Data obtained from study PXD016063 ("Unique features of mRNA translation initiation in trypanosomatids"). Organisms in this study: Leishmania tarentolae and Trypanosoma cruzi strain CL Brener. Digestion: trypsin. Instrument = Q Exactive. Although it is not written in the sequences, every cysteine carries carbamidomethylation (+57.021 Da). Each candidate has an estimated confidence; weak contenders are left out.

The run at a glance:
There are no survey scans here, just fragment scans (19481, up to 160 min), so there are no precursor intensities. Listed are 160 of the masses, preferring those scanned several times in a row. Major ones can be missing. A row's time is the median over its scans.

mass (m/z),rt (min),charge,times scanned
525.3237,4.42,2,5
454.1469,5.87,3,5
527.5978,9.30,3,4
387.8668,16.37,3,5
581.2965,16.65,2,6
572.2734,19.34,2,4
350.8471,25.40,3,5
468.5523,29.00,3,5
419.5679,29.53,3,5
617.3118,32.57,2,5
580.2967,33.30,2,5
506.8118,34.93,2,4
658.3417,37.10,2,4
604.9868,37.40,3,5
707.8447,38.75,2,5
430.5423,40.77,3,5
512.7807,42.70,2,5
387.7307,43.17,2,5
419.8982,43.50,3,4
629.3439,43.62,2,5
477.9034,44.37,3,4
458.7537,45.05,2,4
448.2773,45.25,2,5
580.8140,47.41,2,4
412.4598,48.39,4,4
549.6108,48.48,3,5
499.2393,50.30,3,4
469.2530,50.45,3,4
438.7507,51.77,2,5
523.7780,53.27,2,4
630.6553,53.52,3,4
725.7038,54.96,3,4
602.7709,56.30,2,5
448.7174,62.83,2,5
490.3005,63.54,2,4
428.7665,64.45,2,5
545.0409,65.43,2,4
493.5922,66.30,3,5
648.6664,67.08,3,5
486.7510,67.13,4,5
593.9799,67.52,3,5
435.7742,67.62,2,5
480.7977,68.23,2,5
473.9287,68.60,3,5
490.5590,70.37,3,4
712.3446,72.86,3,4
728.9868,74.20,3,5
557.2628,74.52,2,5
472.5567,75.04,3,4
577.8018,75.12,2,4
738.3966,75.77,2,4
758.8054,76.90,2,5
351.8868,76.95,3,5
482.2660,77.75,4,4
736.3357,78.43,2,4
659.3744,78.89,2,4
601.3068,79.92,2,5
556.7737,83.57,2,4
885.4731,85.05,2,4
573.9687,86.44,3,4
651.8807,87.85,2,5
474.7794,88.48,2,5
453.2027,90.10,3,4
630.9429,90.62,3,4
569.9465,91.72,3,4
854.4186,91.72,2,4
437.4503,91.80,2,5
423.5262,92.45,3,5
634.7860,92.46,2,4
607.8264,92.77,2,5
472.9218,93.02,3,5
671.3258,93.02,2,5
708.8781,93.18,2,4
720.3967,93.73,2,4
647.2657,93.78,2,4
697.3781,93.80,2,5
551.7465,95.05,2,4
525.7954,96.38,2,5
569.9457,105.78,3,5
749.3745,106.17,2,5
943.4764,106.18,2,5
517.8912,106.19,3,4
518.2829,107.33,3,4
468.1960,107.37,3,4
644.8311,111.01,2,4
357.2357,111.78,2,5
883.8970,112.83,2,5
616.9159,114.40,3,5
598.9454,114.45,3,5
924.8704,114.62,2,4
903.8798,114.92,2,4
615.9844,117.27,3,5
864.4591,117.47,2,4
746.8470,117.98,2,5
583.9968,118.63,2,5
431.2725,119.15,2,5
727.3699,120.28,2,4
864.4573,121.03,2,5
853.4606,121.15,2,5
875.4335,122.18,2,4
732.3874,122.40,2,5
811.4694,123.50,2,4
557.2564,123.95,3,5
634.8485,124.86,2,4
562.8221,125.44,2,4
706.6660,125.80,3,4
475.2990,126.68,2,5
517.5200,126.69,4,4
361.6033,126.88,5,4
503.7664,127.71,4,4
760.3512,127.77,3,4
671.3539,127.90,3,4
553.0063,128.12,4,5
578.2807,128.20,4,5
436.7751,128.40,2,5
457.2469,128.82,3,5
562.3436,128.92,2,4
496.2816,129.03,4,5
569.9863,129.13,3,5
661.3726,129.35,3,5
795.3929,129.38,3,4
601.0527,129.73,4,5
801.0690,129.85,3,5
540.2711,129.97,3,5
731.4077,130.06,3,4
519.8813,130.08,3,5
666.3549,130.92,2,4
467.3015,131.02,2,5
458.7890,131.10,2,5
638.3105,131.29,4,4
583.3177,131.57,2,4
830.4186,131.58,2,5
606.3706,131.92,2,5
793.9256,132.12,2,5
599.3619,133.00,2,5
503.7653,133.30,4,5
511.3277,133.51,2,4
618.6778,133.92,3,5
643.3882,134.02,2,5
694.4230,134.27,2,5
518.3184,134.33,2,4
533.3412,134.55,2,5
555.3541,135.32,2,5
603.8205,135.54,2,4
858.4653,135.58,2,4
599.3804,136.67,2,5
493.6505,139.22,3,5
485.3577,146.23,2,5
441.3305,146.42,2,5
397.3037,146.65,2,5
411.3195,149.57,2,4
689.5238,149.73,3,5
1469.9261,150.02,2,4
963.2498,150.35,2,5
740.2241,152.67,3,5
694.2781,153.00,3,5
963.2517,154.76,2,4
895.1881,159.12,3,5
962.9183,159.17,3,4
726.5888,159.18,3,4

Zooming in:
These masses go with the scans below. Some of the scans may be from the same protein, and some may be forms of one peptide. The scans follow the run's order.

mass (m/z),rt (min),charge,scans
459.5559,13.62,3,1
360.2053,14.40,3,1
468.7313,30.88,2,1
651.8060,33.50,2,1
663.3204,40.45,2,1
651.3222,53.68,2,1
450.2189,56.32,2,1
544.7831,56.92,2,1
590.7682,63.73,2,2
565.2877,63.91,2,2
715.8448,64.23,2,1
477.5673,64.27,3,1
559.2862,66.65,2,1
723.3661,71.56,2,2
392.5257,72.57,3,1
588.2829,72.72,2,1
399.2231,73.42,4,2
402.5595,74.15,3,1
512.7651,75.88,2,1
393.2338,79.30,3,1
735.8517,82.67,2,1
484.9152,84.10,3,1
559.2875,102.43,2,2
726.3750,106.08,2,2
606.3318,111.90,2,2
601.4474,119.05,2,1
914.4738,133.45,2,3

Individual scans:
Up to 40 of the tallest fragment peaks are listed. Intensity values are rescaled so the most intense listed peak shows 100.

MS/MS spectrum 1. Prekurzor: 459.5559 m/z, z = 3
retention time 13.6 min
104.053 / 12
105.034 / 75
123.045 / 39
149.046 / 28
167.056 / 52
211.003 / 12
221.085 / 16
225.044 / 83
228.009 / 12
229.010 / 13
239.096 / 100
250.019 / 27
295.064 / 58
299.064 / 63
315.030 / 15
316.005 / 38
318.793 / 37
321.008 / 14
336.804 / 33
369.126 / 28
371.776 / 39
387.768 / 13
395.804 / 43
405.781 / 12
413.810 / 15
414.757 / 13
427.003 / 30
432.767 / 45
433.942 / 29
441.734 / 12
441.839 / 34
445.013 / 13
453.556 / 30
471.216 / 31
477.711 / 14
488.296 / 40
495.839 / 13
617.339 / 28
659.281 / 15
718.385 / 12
Assignment: RPGCMGTEGQKR (high)
Protein: Large ribosomal subunit protein uL3m (Tc00.1047053507795.100, Q4D087, Trypanosoma cruzi)
Assignments: imm. M at 104.053, prec-H2O+++ at 453.556, b4 at 471.216, y4 at 488.296, y5 at 617.339, b6 at 659.281, y6 at 718.385

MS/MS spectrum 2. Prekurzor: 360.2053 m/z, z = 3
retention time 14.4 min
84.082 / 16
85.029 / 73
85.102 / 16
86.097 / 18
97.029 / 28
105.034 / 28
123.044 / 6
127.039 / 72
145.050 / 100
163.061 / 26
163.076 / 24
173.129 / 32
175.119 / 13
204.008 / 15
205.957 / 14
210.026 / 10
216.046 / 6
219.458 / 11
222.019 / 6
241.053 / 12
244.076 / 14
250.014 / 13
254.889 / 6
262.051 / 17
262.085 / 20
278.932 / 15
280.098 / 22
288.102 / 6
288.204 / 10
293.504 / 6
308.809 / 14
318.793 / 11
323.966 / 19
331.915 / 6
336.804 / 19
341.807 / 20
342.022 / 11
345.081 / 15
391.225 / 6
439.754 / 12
Assignment: KKNEQYLR (very low)
Protein: Major vault protein (ECC02_001838, A0A7J6YE45, Trypanosoma cruzi), if the peptide is right
Assignments: imm. K-NH3 at 84.082, imm. L/I at 86.097, y1 at 175.119, y2 at 288.204

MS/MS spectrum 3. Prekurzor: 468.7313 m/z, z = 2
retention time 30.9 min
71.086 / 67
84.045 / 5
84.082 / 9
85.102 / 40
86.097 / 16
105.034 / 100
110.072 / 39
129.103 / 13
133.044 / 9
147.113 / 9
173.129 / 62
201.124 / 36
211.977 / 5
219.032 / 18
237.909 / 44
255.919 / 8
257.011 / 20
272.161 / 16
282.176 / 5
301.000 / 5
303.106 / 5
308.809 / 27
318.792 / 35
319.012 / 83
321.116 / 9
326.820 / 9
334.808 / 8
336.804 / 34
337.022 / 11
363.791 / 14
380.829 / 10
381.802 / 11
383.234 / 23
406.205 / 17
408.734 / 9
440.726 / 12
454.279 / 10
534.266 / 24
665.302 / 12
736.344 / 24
Assignment: SLAMQSSGR (very high)
Protein: Major vault protein (ECC02_001838, A0A7J6YE45, Trypanosoma cruzi)
Assignments: imm. Q-NH3 at 84.045, imm. L/I at 86.097, a2 at 173.129, b2 at 201.124, b3 at 272.161, y4 at 406.205, y5 at 534.266, y6 at 665.302, y7 at 736.344

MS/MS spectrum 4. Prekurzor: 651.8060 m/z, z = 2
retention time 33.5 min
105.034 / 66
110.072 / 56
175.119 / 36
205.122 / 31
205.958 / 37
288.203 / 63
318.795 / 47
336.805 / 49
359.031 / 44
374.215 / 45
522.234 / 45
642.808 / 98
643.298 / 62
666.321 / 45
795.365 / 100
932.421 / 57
Assignment: ELQHEYEAQR (high)
Protein: Major vault protein (ECC02_001838, A0A7J6YE45, Trypanosoma cruzi)
Assignments: imm. H at 110.072, y1 at 175.119, y3 at 374.215, y8-NH3++ at 522.234, prec-H2O++ at 642.808, prec-NH3++ at 643.298, y5 at 666.321, y6 at 795.365, y7 at 932.421

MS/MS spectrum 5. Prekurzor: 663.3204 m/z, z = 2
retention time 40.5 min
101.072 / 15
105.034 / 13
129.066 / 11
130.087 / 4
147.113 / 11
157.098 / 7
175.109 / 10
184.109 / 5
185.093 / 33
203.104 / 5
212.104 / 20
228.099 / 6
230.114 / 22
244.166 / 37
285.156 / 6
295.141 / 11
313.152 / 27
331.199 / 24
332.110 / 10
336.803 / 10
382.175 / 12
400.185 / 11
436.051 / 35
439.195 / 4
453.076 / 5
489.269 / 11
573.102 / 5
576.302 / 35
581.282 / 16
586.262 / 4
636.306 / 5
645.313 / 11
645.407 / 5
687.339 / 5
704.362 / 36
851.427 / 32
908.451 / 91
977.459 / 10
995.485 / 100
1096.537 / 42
Assignment: GATTSGFQSSASPK (very high)
Protein: Uncharacterized protein (Tc00.1047053508647.190, Q4DV44, Trypanosoma cruzi)
Assignments: a2 at 101.072, b2 at 129.066, y1-NH3 at 130.087, y1 at 147.113, SP-CO internal at 157.098, TT-CO internal at 175.109, SP internal at 185.093, TT internal at 203.104, b3-H2O at 212.104, b3 at 230.114, y2 at 244.166, b4-H2O at 313.152, y3 at 331.199, b5-H2O at 400.185, y5 at 489.269, y6 at 576.302, y7-NH3 at 687.339, y7 at 704.362, y8 at 851.427, y9 at 908.451, y10 at 995.485, y11 at 1096.537

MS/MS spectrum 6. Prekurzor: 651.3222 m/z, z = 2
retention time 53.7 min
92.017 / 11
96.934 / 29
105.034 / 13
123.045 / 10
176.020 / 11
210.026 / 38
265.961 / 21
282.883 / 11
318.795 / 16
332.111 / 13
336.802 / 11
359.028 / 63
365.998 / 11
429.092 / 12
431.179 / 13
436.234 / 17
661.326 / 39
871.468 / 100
Assignment: VSEDPISTNPSR (low)
Protein: Probable eukaryotic initiation factor 4A (Tc00.1047053510741.180, Q4DRK9, Trypanosoma cruzi), if the peptide is right
Assignments: SED internal at 332.111, b4 at 431.179, y8++ at 436.234, y6 at 661.326, y8 at 871.468

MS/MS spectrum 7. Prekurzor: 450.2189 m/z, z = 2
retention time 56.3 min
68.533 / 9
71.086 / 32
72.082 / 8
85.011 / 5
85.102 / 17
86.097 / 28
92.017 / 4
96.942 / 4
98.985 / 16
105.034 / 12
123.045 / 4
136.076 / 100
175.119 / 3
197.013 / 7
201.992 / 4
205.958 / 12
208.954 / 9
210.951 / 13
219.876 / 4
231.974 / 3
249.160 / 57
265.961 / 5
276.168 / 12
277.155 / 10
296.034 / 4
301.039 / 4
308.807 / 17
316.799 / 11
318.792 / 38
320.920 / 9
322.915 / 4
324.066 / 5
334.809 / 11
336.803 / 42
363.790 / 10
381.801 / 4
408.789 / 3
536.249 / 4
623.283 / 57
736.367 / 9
Assignment: YLSMETR (moderate)
Protein: Major vault protein (ECC02_001838, A0A7J6YE45, Trypanosoma cruzi), if the peptide is right
Assignments: imm. L/I at 86.097, imm. Y at 136.076, y1 at 175.119, a2 at 249.160, y2 at 276.168, b2 at 277.155, y4 at 536.249, y5 at 623.283, y6 at 736.367

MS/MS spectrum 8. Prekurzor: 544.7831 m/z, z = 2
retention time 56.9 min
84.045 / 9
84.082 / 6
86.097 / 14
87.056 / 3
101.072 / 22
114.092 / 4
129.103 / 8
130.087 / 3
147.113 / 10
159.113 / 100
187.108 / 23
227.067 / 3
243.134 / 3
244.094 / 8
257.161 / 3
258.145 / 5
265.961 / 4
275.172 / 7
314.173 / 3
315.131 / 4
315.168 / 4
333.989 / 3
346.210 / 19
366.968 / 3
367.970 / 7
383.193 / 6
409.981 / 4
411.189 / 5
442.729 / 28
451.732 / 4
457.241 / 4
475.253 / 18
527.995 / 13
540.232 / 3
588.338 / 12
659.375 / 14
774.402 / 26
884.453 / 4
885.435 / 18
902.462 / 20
Assignment: SVQDALEAQK (very high)
Protein: Protein translation factor SUI1 homolog, putative (Tc00.1047053508515.20, Q4DM75, Trypanosoma cruzi)
Assignments: imm. E-H2O at 84.045, imm. K-NH3 at 84.082, imm. L/I at 86.097, imm. Q at 101.072, y1-H2O at 129.103, y1-NH3 at 130.087, y1 at 147.113, a2 at 159.113, b2 at 187.108, LE internal at 243.134, QD internal at 244.094, y2-H2O at 257.161, y2-NH3 at 258.145, y2 at 275.172, ALE internal at 314.173, QDA internal at 315.131, b3 at 315.168, y3 at 346.210, y8-H2O++ at 442.729, y8++ at 451.732, y4-H2O at 457.241, y4 at 475.253, y5 at 588.338, y6 at 659.375, y7 at 774.402, y8-H2O at 884.453, y8-NH3 at 885.435, y8 at 902.462

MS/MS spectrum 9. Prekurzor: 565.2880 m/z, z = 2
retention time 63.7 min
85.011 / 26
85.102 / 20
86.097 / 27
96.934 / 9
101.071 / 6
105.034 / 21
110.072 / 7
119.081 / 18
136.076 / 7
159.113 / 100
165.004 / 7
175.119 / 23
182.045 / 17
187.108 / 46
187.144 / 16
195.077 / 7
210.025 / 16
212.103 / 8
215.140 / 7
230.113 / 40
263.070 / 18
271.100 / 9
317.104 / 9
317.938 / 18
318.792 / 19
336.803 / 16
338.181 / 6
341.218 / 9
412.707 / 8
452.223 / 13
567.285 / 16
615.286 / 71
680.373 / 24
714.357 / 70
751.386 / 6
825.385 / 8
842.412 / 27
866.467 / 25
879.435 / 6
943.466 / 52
Assignment: SVTQVYNYR (very high)
Protein: Major vault protein (ECC02_001838, A0A7J6YE45, Trypanosoma cruzi)
Assignments: imm. Q at 101.071, imm. Y at 136.076, a2 at 159.113, y1 at 175.119, b2 at 187.108, TQ-H2O internal at 212.103, TQ internal at 230.113, y2 at 338.181, y3 at 452.223, y4 at 615.286, y5 at 714.357, y6-NH3 at 825.385, y6 at 842.412, y7 at 943.466

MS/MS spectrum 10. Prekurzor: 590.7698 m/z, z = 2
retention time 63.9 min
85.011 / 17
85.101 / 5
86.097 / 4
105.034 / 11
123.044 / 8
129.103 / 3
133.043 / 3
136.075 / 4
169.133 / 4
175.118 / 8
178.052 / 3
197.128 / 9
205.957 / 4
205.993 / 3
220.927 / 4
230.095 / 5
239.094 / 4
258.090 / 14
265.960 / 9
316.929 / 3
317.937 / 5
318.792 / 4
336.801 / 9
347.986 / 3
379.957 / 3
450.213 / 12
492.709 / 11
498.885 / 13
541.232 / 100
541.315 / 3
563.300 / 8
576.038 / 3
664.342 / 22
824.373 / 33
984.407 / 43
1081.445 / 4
Assignment: VPCCTLGSMR (very high)
Protein: Uncharacterized protein (Tc00.1047053508647.190, Q4DV44, Trypanosoma cruzi)
Assignments: imm. L/I at 86.097, imm. C(cam) at 133.043, a2 at 169.133, y1 at 175.118, b2 at 197.128, PC-CO internal at 230.095, PC internal at 258.090, y4 at 450.213, y8++ at 492.709, y9++ at 541.232, y5 at 563.300, y6 at 664.342, y7 at 824.373, y8 at 984.407, y9 at 1081.445

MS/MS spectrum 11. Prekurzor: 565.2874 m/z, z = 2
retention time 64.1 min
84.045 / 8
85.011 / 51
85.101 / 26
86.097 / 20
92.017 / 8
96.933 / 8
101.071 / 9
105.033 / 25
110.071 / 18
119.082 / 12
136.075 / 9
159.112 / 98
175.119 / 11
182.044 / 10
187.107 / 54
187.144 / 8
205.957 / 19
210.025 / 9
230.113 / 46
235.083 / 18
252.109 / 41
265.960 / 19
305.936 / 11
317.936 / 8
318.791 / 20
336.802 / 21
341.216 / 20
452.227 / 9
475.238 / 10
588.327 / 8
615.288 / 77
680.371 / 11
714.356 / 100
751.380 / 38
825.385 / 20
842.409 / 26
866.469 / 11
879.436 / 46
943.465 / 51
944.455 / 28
Same precursor as scan 9 and at about the same time. The peaks in common include scan 9's b2, y1, y3, y4, y5, y6 and y7.
Assignment: SVTQVYNYR (very high)
Protein: Major vault protein (ECC02_001838, A0A7J6YE45, Trypanosoma cruzi)
Assignments: imm. Q-NH3 at 84.045, imm. Q at 101.071, imm. Y at 136.075, a2 at 159.112, y1 at 175.119, b2 at 187.107, TQ internal at 230.113, y3 at 452.227, y4 at 615.288, y5 at 714.356, y6-NH3 at 825.385, y6 at 842.409, y7 at 943.465

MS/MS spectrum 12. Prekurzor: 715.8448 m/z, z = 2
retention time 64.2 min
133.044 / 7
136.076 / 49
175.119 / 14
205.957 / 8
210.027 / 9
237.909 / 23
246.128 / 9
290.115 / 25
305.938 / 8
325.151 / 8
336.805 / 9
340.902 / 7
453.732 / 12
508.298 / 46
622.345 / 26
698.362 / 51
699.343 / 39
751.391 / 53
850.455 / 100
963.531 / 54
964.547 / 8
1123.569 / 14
Assignment: GSYCIVENPHVR (very high)
Protein: Major vault protein (ECC02_001838, A0A7J6YE45, Trypanosoma cruzi)
Assignments: imm. C(cam) at 133.044, imm. Y at 136.076, y1 at 175.119, b3-H2O at 290.115, y4 at 508.298, y5 at 622.345, y6 at 751.391, y7 at 850.455, y8 at 963.531, y9 at 1123.569

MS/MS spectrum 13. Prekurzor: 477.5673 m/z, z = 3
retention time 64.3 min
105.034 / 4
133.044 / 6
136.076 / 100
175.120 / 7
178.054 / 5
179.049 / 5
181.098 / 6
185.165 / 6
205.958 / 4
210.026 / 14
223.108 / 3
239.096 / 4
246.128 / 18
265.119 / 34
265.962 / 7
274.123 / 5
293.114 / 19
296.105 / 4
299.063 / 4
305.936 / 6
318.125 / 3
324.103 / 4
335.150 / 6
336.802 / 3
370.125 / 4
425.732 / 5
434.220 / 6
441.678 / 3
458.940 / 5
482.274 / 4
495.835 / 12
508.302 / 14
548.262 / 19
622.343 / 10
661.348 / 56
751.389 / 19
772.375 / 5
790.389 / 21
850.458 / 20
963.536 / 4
Same neutral mass as scan 12, in a different charge state and at about the same time. Recurring here: that scan's y1, y4, y5, y6, y7 and y8.
Assignment: GSYCIVENPHVR (very high)
Protein: Major vault protein (ECC02_001838, A0A7J6YE45, Trypanosoma cruzi)
Assignments: imm. C(cam) at 133.044, imm. Y at 136.076, y1 at 175.120, y7++ at 425.732, y8++ at 482.274, y4 at 508.302, y5 at 622.343, y6 at 751.389, y7 at 850.458, y8 at 963.536
Probable second peptide in the scan: YELNVCR, charge 2, m/z 477.23; its peaks: b2 at 293.114, y2 at 335.150, y3 at 434.220, y4 at 548.262, y5 at 661.348, y6 at 790.389

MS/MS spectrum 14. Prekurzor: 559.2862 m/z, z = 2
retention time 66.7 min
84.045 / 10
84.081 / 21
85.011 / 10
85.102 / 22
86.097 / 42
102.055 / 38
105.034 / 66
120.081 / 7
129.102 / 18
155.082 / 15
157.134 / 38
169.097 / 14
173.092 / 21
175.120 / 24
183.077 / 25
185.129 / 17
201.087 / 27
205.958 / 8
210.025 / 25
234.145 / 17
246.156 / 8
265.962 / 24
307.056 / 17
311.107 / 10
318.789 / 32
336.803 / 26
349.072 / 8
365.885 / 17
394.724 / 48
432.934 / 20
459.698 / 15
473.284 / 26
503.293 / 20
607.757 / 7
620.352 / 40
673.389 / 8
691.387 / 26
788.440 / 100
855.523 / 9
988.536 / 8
Assignment: EAEPAFQVAR (very high)
Protein: tRNA/rRNA methyltransferase SpoU type domain-containing protein (Tc00.1047053511907.320, Q4DY59, Trypanosoma cruzi)
Assignments: imm. E-H2O at 84.045, a1 at 102.055, imm. F at 120.081, PA internal at 169.097, a2 at 173.092, y1 at 175.120, b2-H2O at 183.077, b2 at 201.087, y2 at 246.156, y7++ at 394.724, y4 at 473.284, y5 at 620.352, y6 at 691.387, y7 at 788.440

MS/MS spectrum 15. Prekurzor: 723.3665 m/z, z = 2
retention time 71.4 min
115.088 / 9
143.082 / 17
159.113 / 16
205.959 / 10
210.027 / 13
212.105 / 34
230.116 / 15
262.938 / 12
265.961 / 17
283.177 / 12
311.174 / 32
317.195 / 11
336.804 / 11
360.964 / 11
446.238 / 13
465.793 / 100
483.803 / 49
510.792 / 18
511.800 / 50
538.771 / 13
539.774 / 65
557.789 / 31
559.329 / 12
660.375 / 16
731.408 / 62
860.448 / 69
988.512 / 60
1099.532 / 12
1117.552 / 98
Assignment: AASVEQEATLEAAR (very high)
Protein: Major vault protein (ECC02_001838, A0A7J6YE45, Trypanosoma cruzi)
Assignments: a2 at 115.088, b2 at 143.082, b3-H2O at 212.105, b3 at 230.116, b4-H2O at 311.174, y3 at 317.195, y4 at 446.238, y5 at 559.329, y6 at 660.375, y7 at 731.408, y8 at 860.448, y9 at 988.512, y10-H2O at 1099.532, y10 at 1117.552

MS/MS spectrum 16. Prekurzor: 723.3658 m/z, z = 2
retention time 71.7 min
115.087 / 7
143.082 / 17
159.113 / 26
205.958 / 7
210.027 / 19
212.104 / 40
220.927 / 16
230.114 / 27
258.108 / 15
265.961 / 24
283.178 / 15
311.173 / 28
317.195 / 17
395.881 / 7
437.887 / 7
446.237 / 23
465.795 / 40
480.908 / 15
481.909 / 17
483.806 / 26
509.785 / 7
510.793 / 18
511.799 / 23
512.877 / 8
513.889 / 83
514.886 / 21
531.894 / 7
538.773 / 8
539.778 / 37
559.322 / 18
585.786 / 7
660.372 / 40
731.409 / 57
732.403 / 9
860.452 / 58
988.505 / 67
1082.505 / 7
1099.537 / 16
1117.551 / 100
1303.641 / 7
Same precursor as scan 15 and at about the same time. Recurring here: scan 15's y3, y4, y5, y6, y7, y8, y9 and y10.
Assignment: AASVEQEATLEAAR (very high)
Protein: Major vault protein (ECC02_001838, A0A7J6YE45, Trypanosoma cruzi)
Assignments: a2 at 115.087, b2 at 143.082, b3-H2O at 212.104, b3 at 230.114, EQ internal at 258.108, b4-H2O at 311.173, y3 at 317.195, y4 at 446.237, y5 at 559.322, y6 at 660.372, y7 at 731.409, y8 at 860.452, y9 at 988.505, y10-H2O at 1099.537, y10 at 1117.551, y12 at 1303.641

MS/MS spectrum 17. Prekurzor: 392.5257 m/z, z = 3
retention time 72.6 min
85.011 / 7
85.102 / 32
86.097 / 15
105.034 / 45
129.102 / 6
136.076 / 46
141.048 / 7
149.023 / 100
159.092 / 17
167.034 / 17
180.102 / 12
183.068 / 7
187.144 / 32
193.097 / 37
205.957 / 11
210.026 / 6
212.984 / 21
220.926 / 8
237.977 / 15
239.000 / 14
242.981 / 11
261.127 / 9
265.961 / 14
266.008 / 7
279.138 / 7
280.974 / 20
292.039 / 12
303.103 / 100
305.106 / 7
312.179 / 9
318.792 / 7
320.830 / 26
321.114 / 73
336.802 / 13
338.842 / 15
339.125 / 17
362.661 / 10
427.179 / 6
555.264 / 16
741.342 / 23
Assignment: GYTLWNEHR (high)
Protein: Large ribosomal subunit protein uL3m (Tc00.1047053507795.100, Q4D087, Trypanosoma cruzi)
Assignments: imm. L/I at 86.097, imm. Y at 136.076, imm. W at 159.092, a2 at 193.097, y2 at 312.179, y5-NH3++ at 362.661, y4 at 555.264, y5 at 741.342

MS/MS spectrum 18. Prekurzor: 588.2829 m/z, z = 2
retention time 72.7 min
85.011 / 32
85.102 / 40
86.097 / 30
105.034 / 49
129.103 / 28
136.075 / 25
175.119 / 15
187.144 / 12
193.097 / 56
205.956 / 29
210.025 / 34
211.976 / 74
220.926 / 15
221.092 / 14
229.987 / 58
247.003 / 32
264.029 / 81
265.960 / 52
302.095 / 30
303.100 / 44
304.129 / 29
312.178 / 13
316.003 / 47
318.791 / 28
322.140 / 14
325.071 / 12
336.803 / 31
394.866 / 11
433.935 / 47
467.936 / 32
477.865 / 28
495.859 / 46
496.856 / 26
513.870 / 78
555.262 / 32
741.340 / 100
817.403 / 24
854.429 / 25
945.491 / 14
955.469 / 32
Same neutral mass as scan 17, at another charge and at about the same time. Recurring here: that scan's y2, y4 and y5.
Assignment: GYTLWNEHR (very high)
Protein: Large ribosomal subunit protein uL3m (Tc00.1047053507795.100, Q4D087, Trypanosoma cruzi)
Assignments: imm. L/I at 86.097, imm. Y at 136.075, y1 at 175.119, a2 at 193.097, b2 at 221.092, b3-H2O at 304.129, y2 at 312.178, b3 at 322.140, y4 at 555.262, y5 at 741.340, y6 at 854.429, y7 at 955.469

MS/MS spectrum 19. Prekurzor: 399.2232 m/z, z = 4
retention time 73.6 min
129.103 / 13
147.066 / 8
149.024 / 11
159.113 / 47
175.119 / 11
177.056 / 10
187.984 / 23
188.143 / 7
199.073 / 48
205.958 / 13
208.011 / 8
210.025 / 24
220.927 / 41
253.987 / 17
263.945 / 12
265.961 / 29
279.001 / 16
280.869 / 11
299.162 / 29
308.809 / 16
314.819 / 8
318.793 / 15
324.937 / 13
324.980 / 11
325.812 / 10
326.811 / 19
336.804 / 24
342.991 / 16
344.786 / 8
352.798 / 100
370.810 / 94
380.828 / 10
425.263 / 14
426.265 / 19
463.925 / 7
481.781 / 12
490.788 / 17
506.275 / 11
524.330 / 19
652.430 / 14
Assignment: SVQDALEAQKVHIR (high)
Protein: Protein translation factor SUI1 homolog, putative (Tc00.1047053508515.20, Q4DM75, Trypanosoma cruzi)
Assignments: a2 at 159.113, y1 at 175.119, y3 at 425.263, y7++ at 426.265, y8-H2O++ at 481.781, y8++ at 490.788, y4 at 524.330, y5 at 652.430

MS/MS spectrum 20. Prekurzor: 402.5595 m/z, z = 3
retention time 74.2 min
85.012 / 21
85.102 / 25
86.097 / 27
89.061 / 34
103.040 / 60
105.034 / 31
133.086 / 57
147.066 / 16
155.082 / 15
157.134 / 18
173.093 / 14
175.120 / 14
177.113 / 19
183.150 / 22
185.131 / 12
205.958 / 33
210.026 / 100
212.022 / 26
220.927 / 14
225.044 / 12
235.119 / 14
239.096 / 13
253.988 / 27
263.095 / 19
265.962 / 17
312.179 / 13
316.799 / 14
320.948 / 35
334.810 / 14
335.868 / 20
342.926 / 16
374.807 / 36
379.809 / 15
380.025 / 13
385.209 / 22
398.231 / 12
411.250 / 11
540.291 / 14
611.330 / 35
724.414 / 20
Assignment: EAPLALAEVHR (very high)
Protein: tRNA/rRNA methyltransferase SpoU type domain-containing protein (Tc00.1047053511907.320, Q4DY59, Trypanosoma cruzi)
Assignments: imm. L/I at 86.097, a2 at 173.093, y1 at 175.120, y2 at 312.179, y9+++ at 335.868, y7++ at 398.231, y3 at 411.250, y4 at 540.291, y5 at 611.330, y6 at 724.414

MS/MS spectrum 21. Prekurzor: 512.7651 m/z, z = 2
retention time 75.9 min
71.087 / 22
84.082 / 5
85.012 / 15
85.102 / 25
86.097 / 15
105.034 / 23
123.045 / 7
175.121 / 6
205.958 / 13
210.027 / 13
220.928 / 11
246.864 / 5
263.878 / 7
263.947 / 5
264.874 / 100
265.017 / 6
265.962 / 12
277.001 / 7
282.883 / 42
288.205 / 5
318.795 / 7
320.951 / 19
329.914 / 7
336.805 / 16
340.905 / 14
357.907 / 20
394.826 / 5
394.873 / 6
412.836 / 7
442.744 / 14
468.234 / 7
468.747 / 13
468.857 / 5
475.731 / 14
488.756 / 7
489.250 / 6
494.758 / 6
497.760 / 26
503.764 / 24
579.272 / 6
Assignment: none found

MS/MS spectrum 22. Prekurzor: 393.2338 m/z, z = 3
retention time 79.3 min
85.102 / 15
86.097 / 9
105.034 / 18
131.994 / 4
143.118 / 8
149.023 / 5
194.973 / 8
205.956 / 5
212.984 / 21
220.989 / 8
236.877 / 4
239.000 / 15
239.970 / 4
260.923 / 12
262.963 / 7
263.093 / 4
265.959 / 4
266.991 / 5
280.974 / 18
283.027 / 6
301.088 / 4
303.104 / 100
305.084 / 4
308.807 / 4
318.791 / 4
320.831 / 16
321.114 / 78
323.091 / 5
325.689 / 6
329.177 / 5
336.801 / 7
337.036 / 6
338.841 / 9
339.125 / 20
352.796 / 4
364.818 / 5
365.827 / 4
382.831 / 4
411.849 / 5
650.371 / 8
Assignment: AVLIMPGHAIR (low)
Protein: Major vault protein (ECC02_001838, A0A7J6YE45, Trypanosoma cruzi), if the peptide is right
Assignments: imm. L/I at 86.097, a2 at 143.118, y6++ at 325.689, y6 at 650.371

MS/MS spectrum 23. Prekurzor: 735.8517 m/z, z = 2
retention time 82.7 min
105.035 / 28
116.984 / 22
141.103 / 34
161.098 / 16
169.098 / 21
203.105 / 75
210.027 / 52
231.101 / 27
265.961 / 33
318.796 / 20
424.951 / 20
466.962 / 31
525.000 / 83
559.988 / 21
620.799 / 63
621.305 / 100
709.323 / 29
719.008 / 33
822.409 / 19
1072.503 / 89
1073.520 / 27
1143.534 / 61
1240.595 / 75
Assignment: TEPASYLCSVSEK (high)
Protein: Major vault protein (ECC02_001838, A0A7J6YE45, Trypanosoma cruzi)
Assignments: PA-CO internal at 141.103, PA internal at 169.098, a2 at 203.105, b2 at 231.101, y11++ at 620.799, y6 at 709.323, y7 at 822.409, y9 at 1072.503, y10 at 1143.534, y11 at 1240.595

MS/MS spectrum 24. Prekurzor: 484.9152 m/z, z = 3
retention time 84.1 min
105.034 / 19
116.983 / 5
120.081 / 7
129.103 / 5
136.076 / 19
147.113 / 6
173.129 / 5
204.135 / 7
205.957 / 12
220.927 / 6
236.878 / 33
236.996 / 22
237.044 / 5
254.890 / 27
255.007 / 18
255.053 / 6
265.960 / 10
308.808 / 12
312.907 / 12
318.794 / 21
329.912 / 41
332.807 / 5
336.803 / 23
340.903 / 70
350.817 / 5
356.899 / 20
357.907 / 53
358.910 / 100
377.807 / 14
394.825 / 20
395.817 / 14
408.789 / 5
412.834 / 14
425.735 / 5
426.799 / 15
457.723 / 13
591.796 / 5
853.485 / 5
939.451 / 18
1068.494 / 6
Assignment: LSALETFTDRDGK (high)
Protein: Major vault protein (ECC02_001838, A0A7J6YE45, Trypanosoma cruzi)
Assignments: imm. F at 120.081, y1-H2O at 129.103, y1 at 147.113, a2 at 173.129, y2 at 204.135, y8 at 939.451, y9 at 1068.494

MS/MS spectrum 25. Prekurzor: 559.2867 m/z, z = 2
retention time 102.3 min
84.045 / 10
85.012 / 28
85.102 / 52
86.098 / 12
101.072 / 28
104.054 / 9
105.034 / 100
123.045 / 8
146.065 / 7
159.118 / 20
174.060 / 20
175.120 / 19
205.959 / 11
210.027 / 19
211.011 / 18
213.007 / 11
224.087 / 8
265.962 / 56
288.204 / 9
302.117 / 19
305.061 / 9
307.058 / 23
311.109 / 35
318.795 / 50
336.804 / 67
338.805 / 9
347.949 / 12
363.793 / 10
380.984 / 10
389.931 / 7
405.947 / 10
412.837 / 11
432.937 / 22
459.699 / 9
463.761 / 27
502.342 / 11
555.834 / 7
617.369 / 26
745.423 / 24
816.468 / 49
Assignment: (+42.01)-MQAQDTLLR (very high)
Protein: Major vault protein (ECC02_001838, A0A7J6YE45, Trypanosoma cruzi)
Assignments: imm. Q-NH3 at 84.045, imm. L/I at 86.098, imm. Q at 101.072, imm. M at 104.054, a1 at 146.065, b1 at 174.060, y1 at 175.120, y2 at 288.204, b2 at 302.117, y8-H2O++ at 463.761, y4 at 502.342, y5 at 617.369, y6 at 745.423, y7 at 816.468

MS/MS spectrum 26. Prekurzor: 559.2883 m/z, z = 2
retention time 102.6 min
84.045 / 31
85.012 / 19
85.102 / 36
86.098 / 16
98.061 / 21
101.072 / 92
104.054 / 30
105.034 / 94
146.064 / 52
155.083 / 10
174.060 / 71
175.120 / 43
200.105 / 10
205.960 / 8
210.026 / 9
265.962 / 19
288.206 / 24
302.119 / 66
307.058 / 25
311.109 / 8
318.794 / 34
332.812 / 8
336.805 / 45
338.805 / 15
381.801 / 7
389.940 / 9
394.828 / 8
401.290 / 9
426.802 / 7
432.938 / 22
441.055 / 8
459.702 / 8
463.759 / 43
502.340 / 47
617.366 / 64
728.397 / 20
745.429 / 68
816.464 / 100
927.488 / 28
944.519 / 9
The same precursor as scan 25 and at about the same time. Shared peaks include scan 25's b1, b2, y1, y2, y4, y5, y6 and y7.
Assignment: (+42.01)-MQAQDTLLR (very high)
Protein: Major vault protein (ECC02_001838, A0A7J6YE45, Trypanosoma cruzi)
Assignments: imm. Q-NH3 at 84.045, imm. L/I at 86.098, imm. Q at 101.072, imm. M at 104.054, a1 at 146.064, b1 at 174.060, y1 at 175.120, QA internal at 200.105, y2 at 288.206, b2 at 302.119, y3 at 401.290, y8-H2O++ at 463.759, y4 at 502.340, y5 at 617.366, y6-NH3 at 728.397, y6 at 745.429, y7 at 816.464, y8-NH3 at 927.488, y8 at 944.519

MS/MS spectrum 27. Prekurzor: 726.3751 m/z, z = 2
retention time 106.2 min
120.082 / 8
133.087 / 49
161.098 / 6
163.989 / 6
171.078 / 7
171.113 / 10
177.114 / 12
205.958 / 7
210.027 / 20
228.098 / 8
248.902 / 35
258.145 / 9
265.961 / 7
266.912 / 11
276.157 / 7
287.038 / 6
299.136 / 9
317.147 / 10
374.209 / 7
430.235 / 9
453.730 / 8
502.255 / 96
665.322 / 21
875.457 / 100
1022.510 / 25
Assignment: LGSTAFPLYPEEK (very high)
Protein: Major vault protein (ECC02_001838, A0A7J6YE45, Trypanosoma cruzi)
Assignments: imm. F at 120.082, b2 at 171.113, b3 at 258.145, y2 at 276.157, GSTA internal at 317.147, PLY internal at 374.209, b5 at 430.235, y4 at 502.255, y5 at 665.322, y7 at 875.457, y8 at 1022.510

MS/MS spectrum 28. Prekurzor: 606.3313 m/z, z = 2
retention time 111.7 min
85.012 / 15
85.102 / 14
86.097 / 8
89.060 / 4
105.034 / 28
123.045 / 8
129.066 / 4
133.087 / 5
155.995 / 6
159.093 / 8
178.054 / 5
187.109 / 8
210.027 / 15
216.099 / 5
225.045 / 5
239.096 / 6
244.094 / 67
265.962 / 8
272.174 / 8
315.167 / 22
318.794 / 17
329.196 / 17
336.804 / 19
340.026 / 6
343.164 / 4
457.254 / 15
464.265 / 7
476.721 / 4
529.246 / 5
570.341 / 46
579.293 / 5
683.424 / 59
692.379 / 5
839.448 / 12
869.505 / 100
Assignment: AGDVWLLQGPR (very high)
Protein: Major vault protein (ECC02_001838, A0A7J6YE45, Trypanosoma cruzi)
Assignments: imm. L/I at 86.097, b2 at 129.066, imm. W at 159.093, a3 at 216.099, b3 at 244.094, y2 at 272.174, a4 at 315.167, y3 at 329.196, b4 at 343.164, y4 at 457.254, b5 at 529.246, y5 at 570.341, y6 at 683.424, y7 at 869.505

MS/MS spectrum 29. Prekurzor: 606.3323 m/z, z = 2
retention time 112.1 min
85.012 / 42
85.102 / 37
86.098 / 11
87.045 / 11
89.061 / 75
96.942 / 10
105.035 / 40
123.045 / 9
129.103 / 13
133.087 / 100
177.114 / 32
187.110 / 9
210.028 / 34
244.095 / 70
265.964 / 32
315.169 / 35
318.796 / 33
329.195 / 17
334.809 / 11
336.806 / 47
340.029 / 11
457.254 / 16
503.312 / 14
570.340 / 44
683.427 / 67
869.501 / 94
The same precursor as scan 28 and at about the same time. The peaks in common include scan 28's b3, y3, y4, y5, y6 and y7.
Assignment: AGDVWLLQGPR (very high)
Protein: Major vault protein (ECC02_001838, A0A7J6YE45, Trypanosoma cruzi)
Assignments: imm. L/I at 86.098, b3 at 244.095, y3 at 329.195, y4 at 457.254, y5 at 570.340, y6 at 683.427, y7 at 869.501

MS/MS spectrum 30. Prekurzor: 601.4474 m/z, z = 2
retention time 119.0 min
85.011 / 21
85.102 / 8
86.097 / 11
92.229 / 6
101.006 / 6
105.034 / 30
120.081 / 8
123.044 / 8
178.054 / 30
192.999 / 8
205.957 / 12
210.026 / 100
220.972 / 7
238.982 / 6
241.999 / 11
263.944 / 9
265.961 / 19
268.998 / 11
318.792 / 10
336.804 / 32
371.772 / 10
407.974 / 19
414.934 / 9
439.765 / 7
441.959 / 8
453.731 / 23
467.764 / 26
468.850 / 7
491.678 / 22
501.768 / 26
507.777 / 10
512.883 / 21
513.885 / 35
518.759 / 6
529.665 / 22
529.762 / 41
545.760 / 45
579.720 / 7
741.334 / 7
Assignment: unknown

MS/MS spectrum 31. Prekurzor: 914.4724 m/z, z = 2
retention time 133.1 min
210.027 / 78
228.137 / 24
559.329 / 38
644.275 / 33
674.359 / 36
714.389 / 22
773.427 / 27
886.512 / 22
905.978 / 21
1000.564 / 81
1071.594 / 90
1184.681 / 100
Assignment: (+42.01)-MLNNELANLVDQQKR (very high)
Protein: Protein translation factor SUI1 homolog, putative (Tc00.1047053508515.20, Q4DM75, Trypanosoma cruzi)
Assignments: LN internal at 228.137, y4 at 559.329, b5 at 644.275, y5 at 674.359, y12++ at 714.389, y6 at 773.427, y7 at 886.512, y8 at 1000.564, y9 at 1071.594, y10 at 1184.681

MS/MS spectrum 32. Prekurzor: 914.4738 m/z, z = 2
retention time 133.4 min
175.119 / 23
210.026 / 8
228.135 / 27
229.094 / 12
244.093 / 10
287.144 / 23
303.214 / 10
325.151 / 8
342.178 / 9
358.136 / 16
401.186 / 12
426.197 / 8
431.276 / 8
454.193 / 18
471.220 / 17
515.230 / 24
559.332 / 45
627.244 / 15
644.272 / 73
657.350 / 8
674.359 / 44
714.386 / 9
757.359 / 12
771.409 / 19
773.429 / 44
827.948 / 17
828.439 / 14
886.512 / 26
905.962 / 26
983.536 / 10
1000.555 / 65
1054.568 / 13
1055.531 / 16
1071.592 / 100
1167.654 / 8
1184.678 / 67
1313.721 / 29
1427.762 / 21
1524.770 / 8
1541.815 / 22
Same precursor as scan 31 and at about the same time. Recurring here: scan 31's y4, y5, y6, y7, y8, y9, y10 and y12++.
Assignment: (+42.01)-MLNNELANLVDQQKR (very high)
Protein: Protein translation factor SUI1 homolog, putative (Tc00.1047053508515.20, Q4DM75, Trypanosoma cruzi)
Assignments: y1 at 175.119, LN internal at 228.135, NN internal at 229.094, NE internal at 244.093, b2 at 287.144, y2 at 303.214, LNN internal at 342.178, NNE internal at 358.136, b3 at 401.186, y3 at 431.276, LNNE internal at 471.220, b4 at 515.230, y4 at 559.332, b5-NH3 at 627.244, b5 at 644.272, y5 at 674.359, y12++ at 714.386, b6 at 757.359, y13++ at 771.409, y6 at 773.429, y14++ at 827.948, y7 at 886.512, prec-NH3++ at 905.962, y8-NH3 at 983.536, y8 at 1000.555, y9-NH3 at 1054.568, b9 at 1055.531, y9 at 1071.592, y10-NH3 at 1167.654, y10 at 1184.678, y11 at 1313.721, y12 at 1427.762, y13-NH3 at 1524.770, y13 at 1541.815

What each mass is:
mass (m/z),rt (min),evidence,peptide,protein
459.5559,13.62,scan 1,RPGCMGTEGQKR,Large ribosomal subunit protein uL3m (Q4D087)
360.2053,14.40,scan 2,KKNEQYLR (only a guess),"Major vault protein (A0A7J6YE45), if the peptide is right"
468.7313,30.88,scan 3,SLAMQSSGR,Major vault protein (A0A7J6YE45)
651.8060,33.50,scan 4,ELQHEYEAQR,Major vault protein (A0A7J6YE45)
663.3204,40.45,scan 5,GATTSGFQSSASPK,Uncharacterized protein (Q4DV44)
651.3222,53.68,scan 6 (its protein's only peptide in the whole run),VSEDPISTNPSR (uncertain),"Probable eukaryotic initiation factor 4A (Q4DRK9), if the peptide is right (rests on one peptide)"
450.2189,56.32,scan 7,YLSMETR (uncertain),"Major vault protein (A0A7J6YE45), if the peptide is right"
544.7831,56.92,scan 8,SVQDALEAQK,"Protein translation factor SUI1 homolog, putative (Q4DM75)"
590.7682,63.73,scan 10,VPCCTLGSMR,Uncharacterized protein (Q4DV44)
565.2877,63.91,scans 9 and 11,SVTQVYNYR,Major vault protein (A0A7J6YE45)
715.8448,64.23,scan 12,GSYCIVENPHVR,Major vault protein (A0A7J6YE45)
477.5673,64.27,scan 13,GSYCIVENPHVR,Major vault protein (A0A7J6YE45)
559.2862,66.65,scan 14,EAEPAFQVAR,tRNA/rRNA methyltransferase SpoU type domain-containing protein (Q4DY59)
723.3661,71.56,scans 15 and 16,AASVEQEATLEAAR,Major vault protein (A0A7J6YE45)
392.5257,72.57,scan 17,GYTLWNEHR,Large ribosomal subunit protein uL3m (Q4D087)
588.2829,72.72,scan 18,GYTLWNEHR,Large ribosomal subunit protein uL3m (Q4D087)
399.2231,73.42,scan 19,SVQDALEAQKVHIR,"Protein translation factor SUI1 homolog, putative (Q4DM75)"
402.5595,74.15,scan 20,EAPLALAEVHR,tRNA/rRNA methyltransferase SpoU type domain-containing protein (Q4DY59)
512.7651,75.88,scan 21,unlabelled,-
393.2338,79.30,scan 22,AVLIMPGHAIR (uncertain),"Major vault protein (A0A7J6YE45), if the peptide is right"
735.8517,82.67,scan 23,TEPASYLCSVSEK,Major vault protein (A0A7J6YE45)
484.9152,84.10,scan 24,LSALETFTDRDGK,Major vault protein (A0A7J6YE45)
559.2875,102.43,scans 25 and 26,(+42.01)-MQAQDTLLR,Major vault protein (A0A7J6YE45)
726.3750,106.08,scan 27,LGSTAFPLYPEEK,Major vault protein (A0A7J6YE45)
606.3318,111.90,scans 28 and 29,AGDVWLLQGPR,Major vault protein (A0A7J6YE45)
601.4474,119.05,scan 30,unlabelled,-
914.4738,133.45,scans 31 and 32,(+42.01)-MLNNELANLVDQQKR,"Protein translation factor SUI1 homolog, putative (Q4DM75)"

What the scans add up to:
- Scans 1, 17 and 18: 2 peptides of Large ribosomal subunit protein uL3m (Tc00.1047053507795.100, Q4D087, Trypanosoma cruzi). These scans cover residues 279-290 and 347-355 of its 473 residues.
- Scans 3, 4, 9, 11, 12, 13, 15, 16, 23, 24, 25, 26, 27, 28 and 29: 10 peptides of Major vault protein (ECC02_001838, A0A7J6YE45, Trypanosoma cruzi). These scans cover residues 1-9, 56-67, 93-105, 176-188, 199-211, 350-360, 472-480, 719-727, 738-751 and 773-782 of its 860 residues. Scans 2, 7 and 22 may belong here too.
- Scans 5 and 10: 2 peptides of Uncharacterized protein (Tc00.1047053508647.190, Q4DV44, Trypanosoma cruzi). These scans cover residues 58-71 and 90-99 of its 285 residues.
- Scans 8, 19, 31 and 32: 3 peptides of Protein translation factor SUI1 homolog, putative (Tc00.1047053508515.20, Q4DM75, Trypanosoma cruzi). These scans cover residues 1-29 of its 109 residues.
- Scans 14 and 20: 2 peptides of tRNA/rRNA methyltransferase SpoU type domain-containing protein (Tc00.1047053511907.320, Q4DY59, Trypanosoma cruzi). These scans cover residues 20-30 and 259-268 of its 383 residues.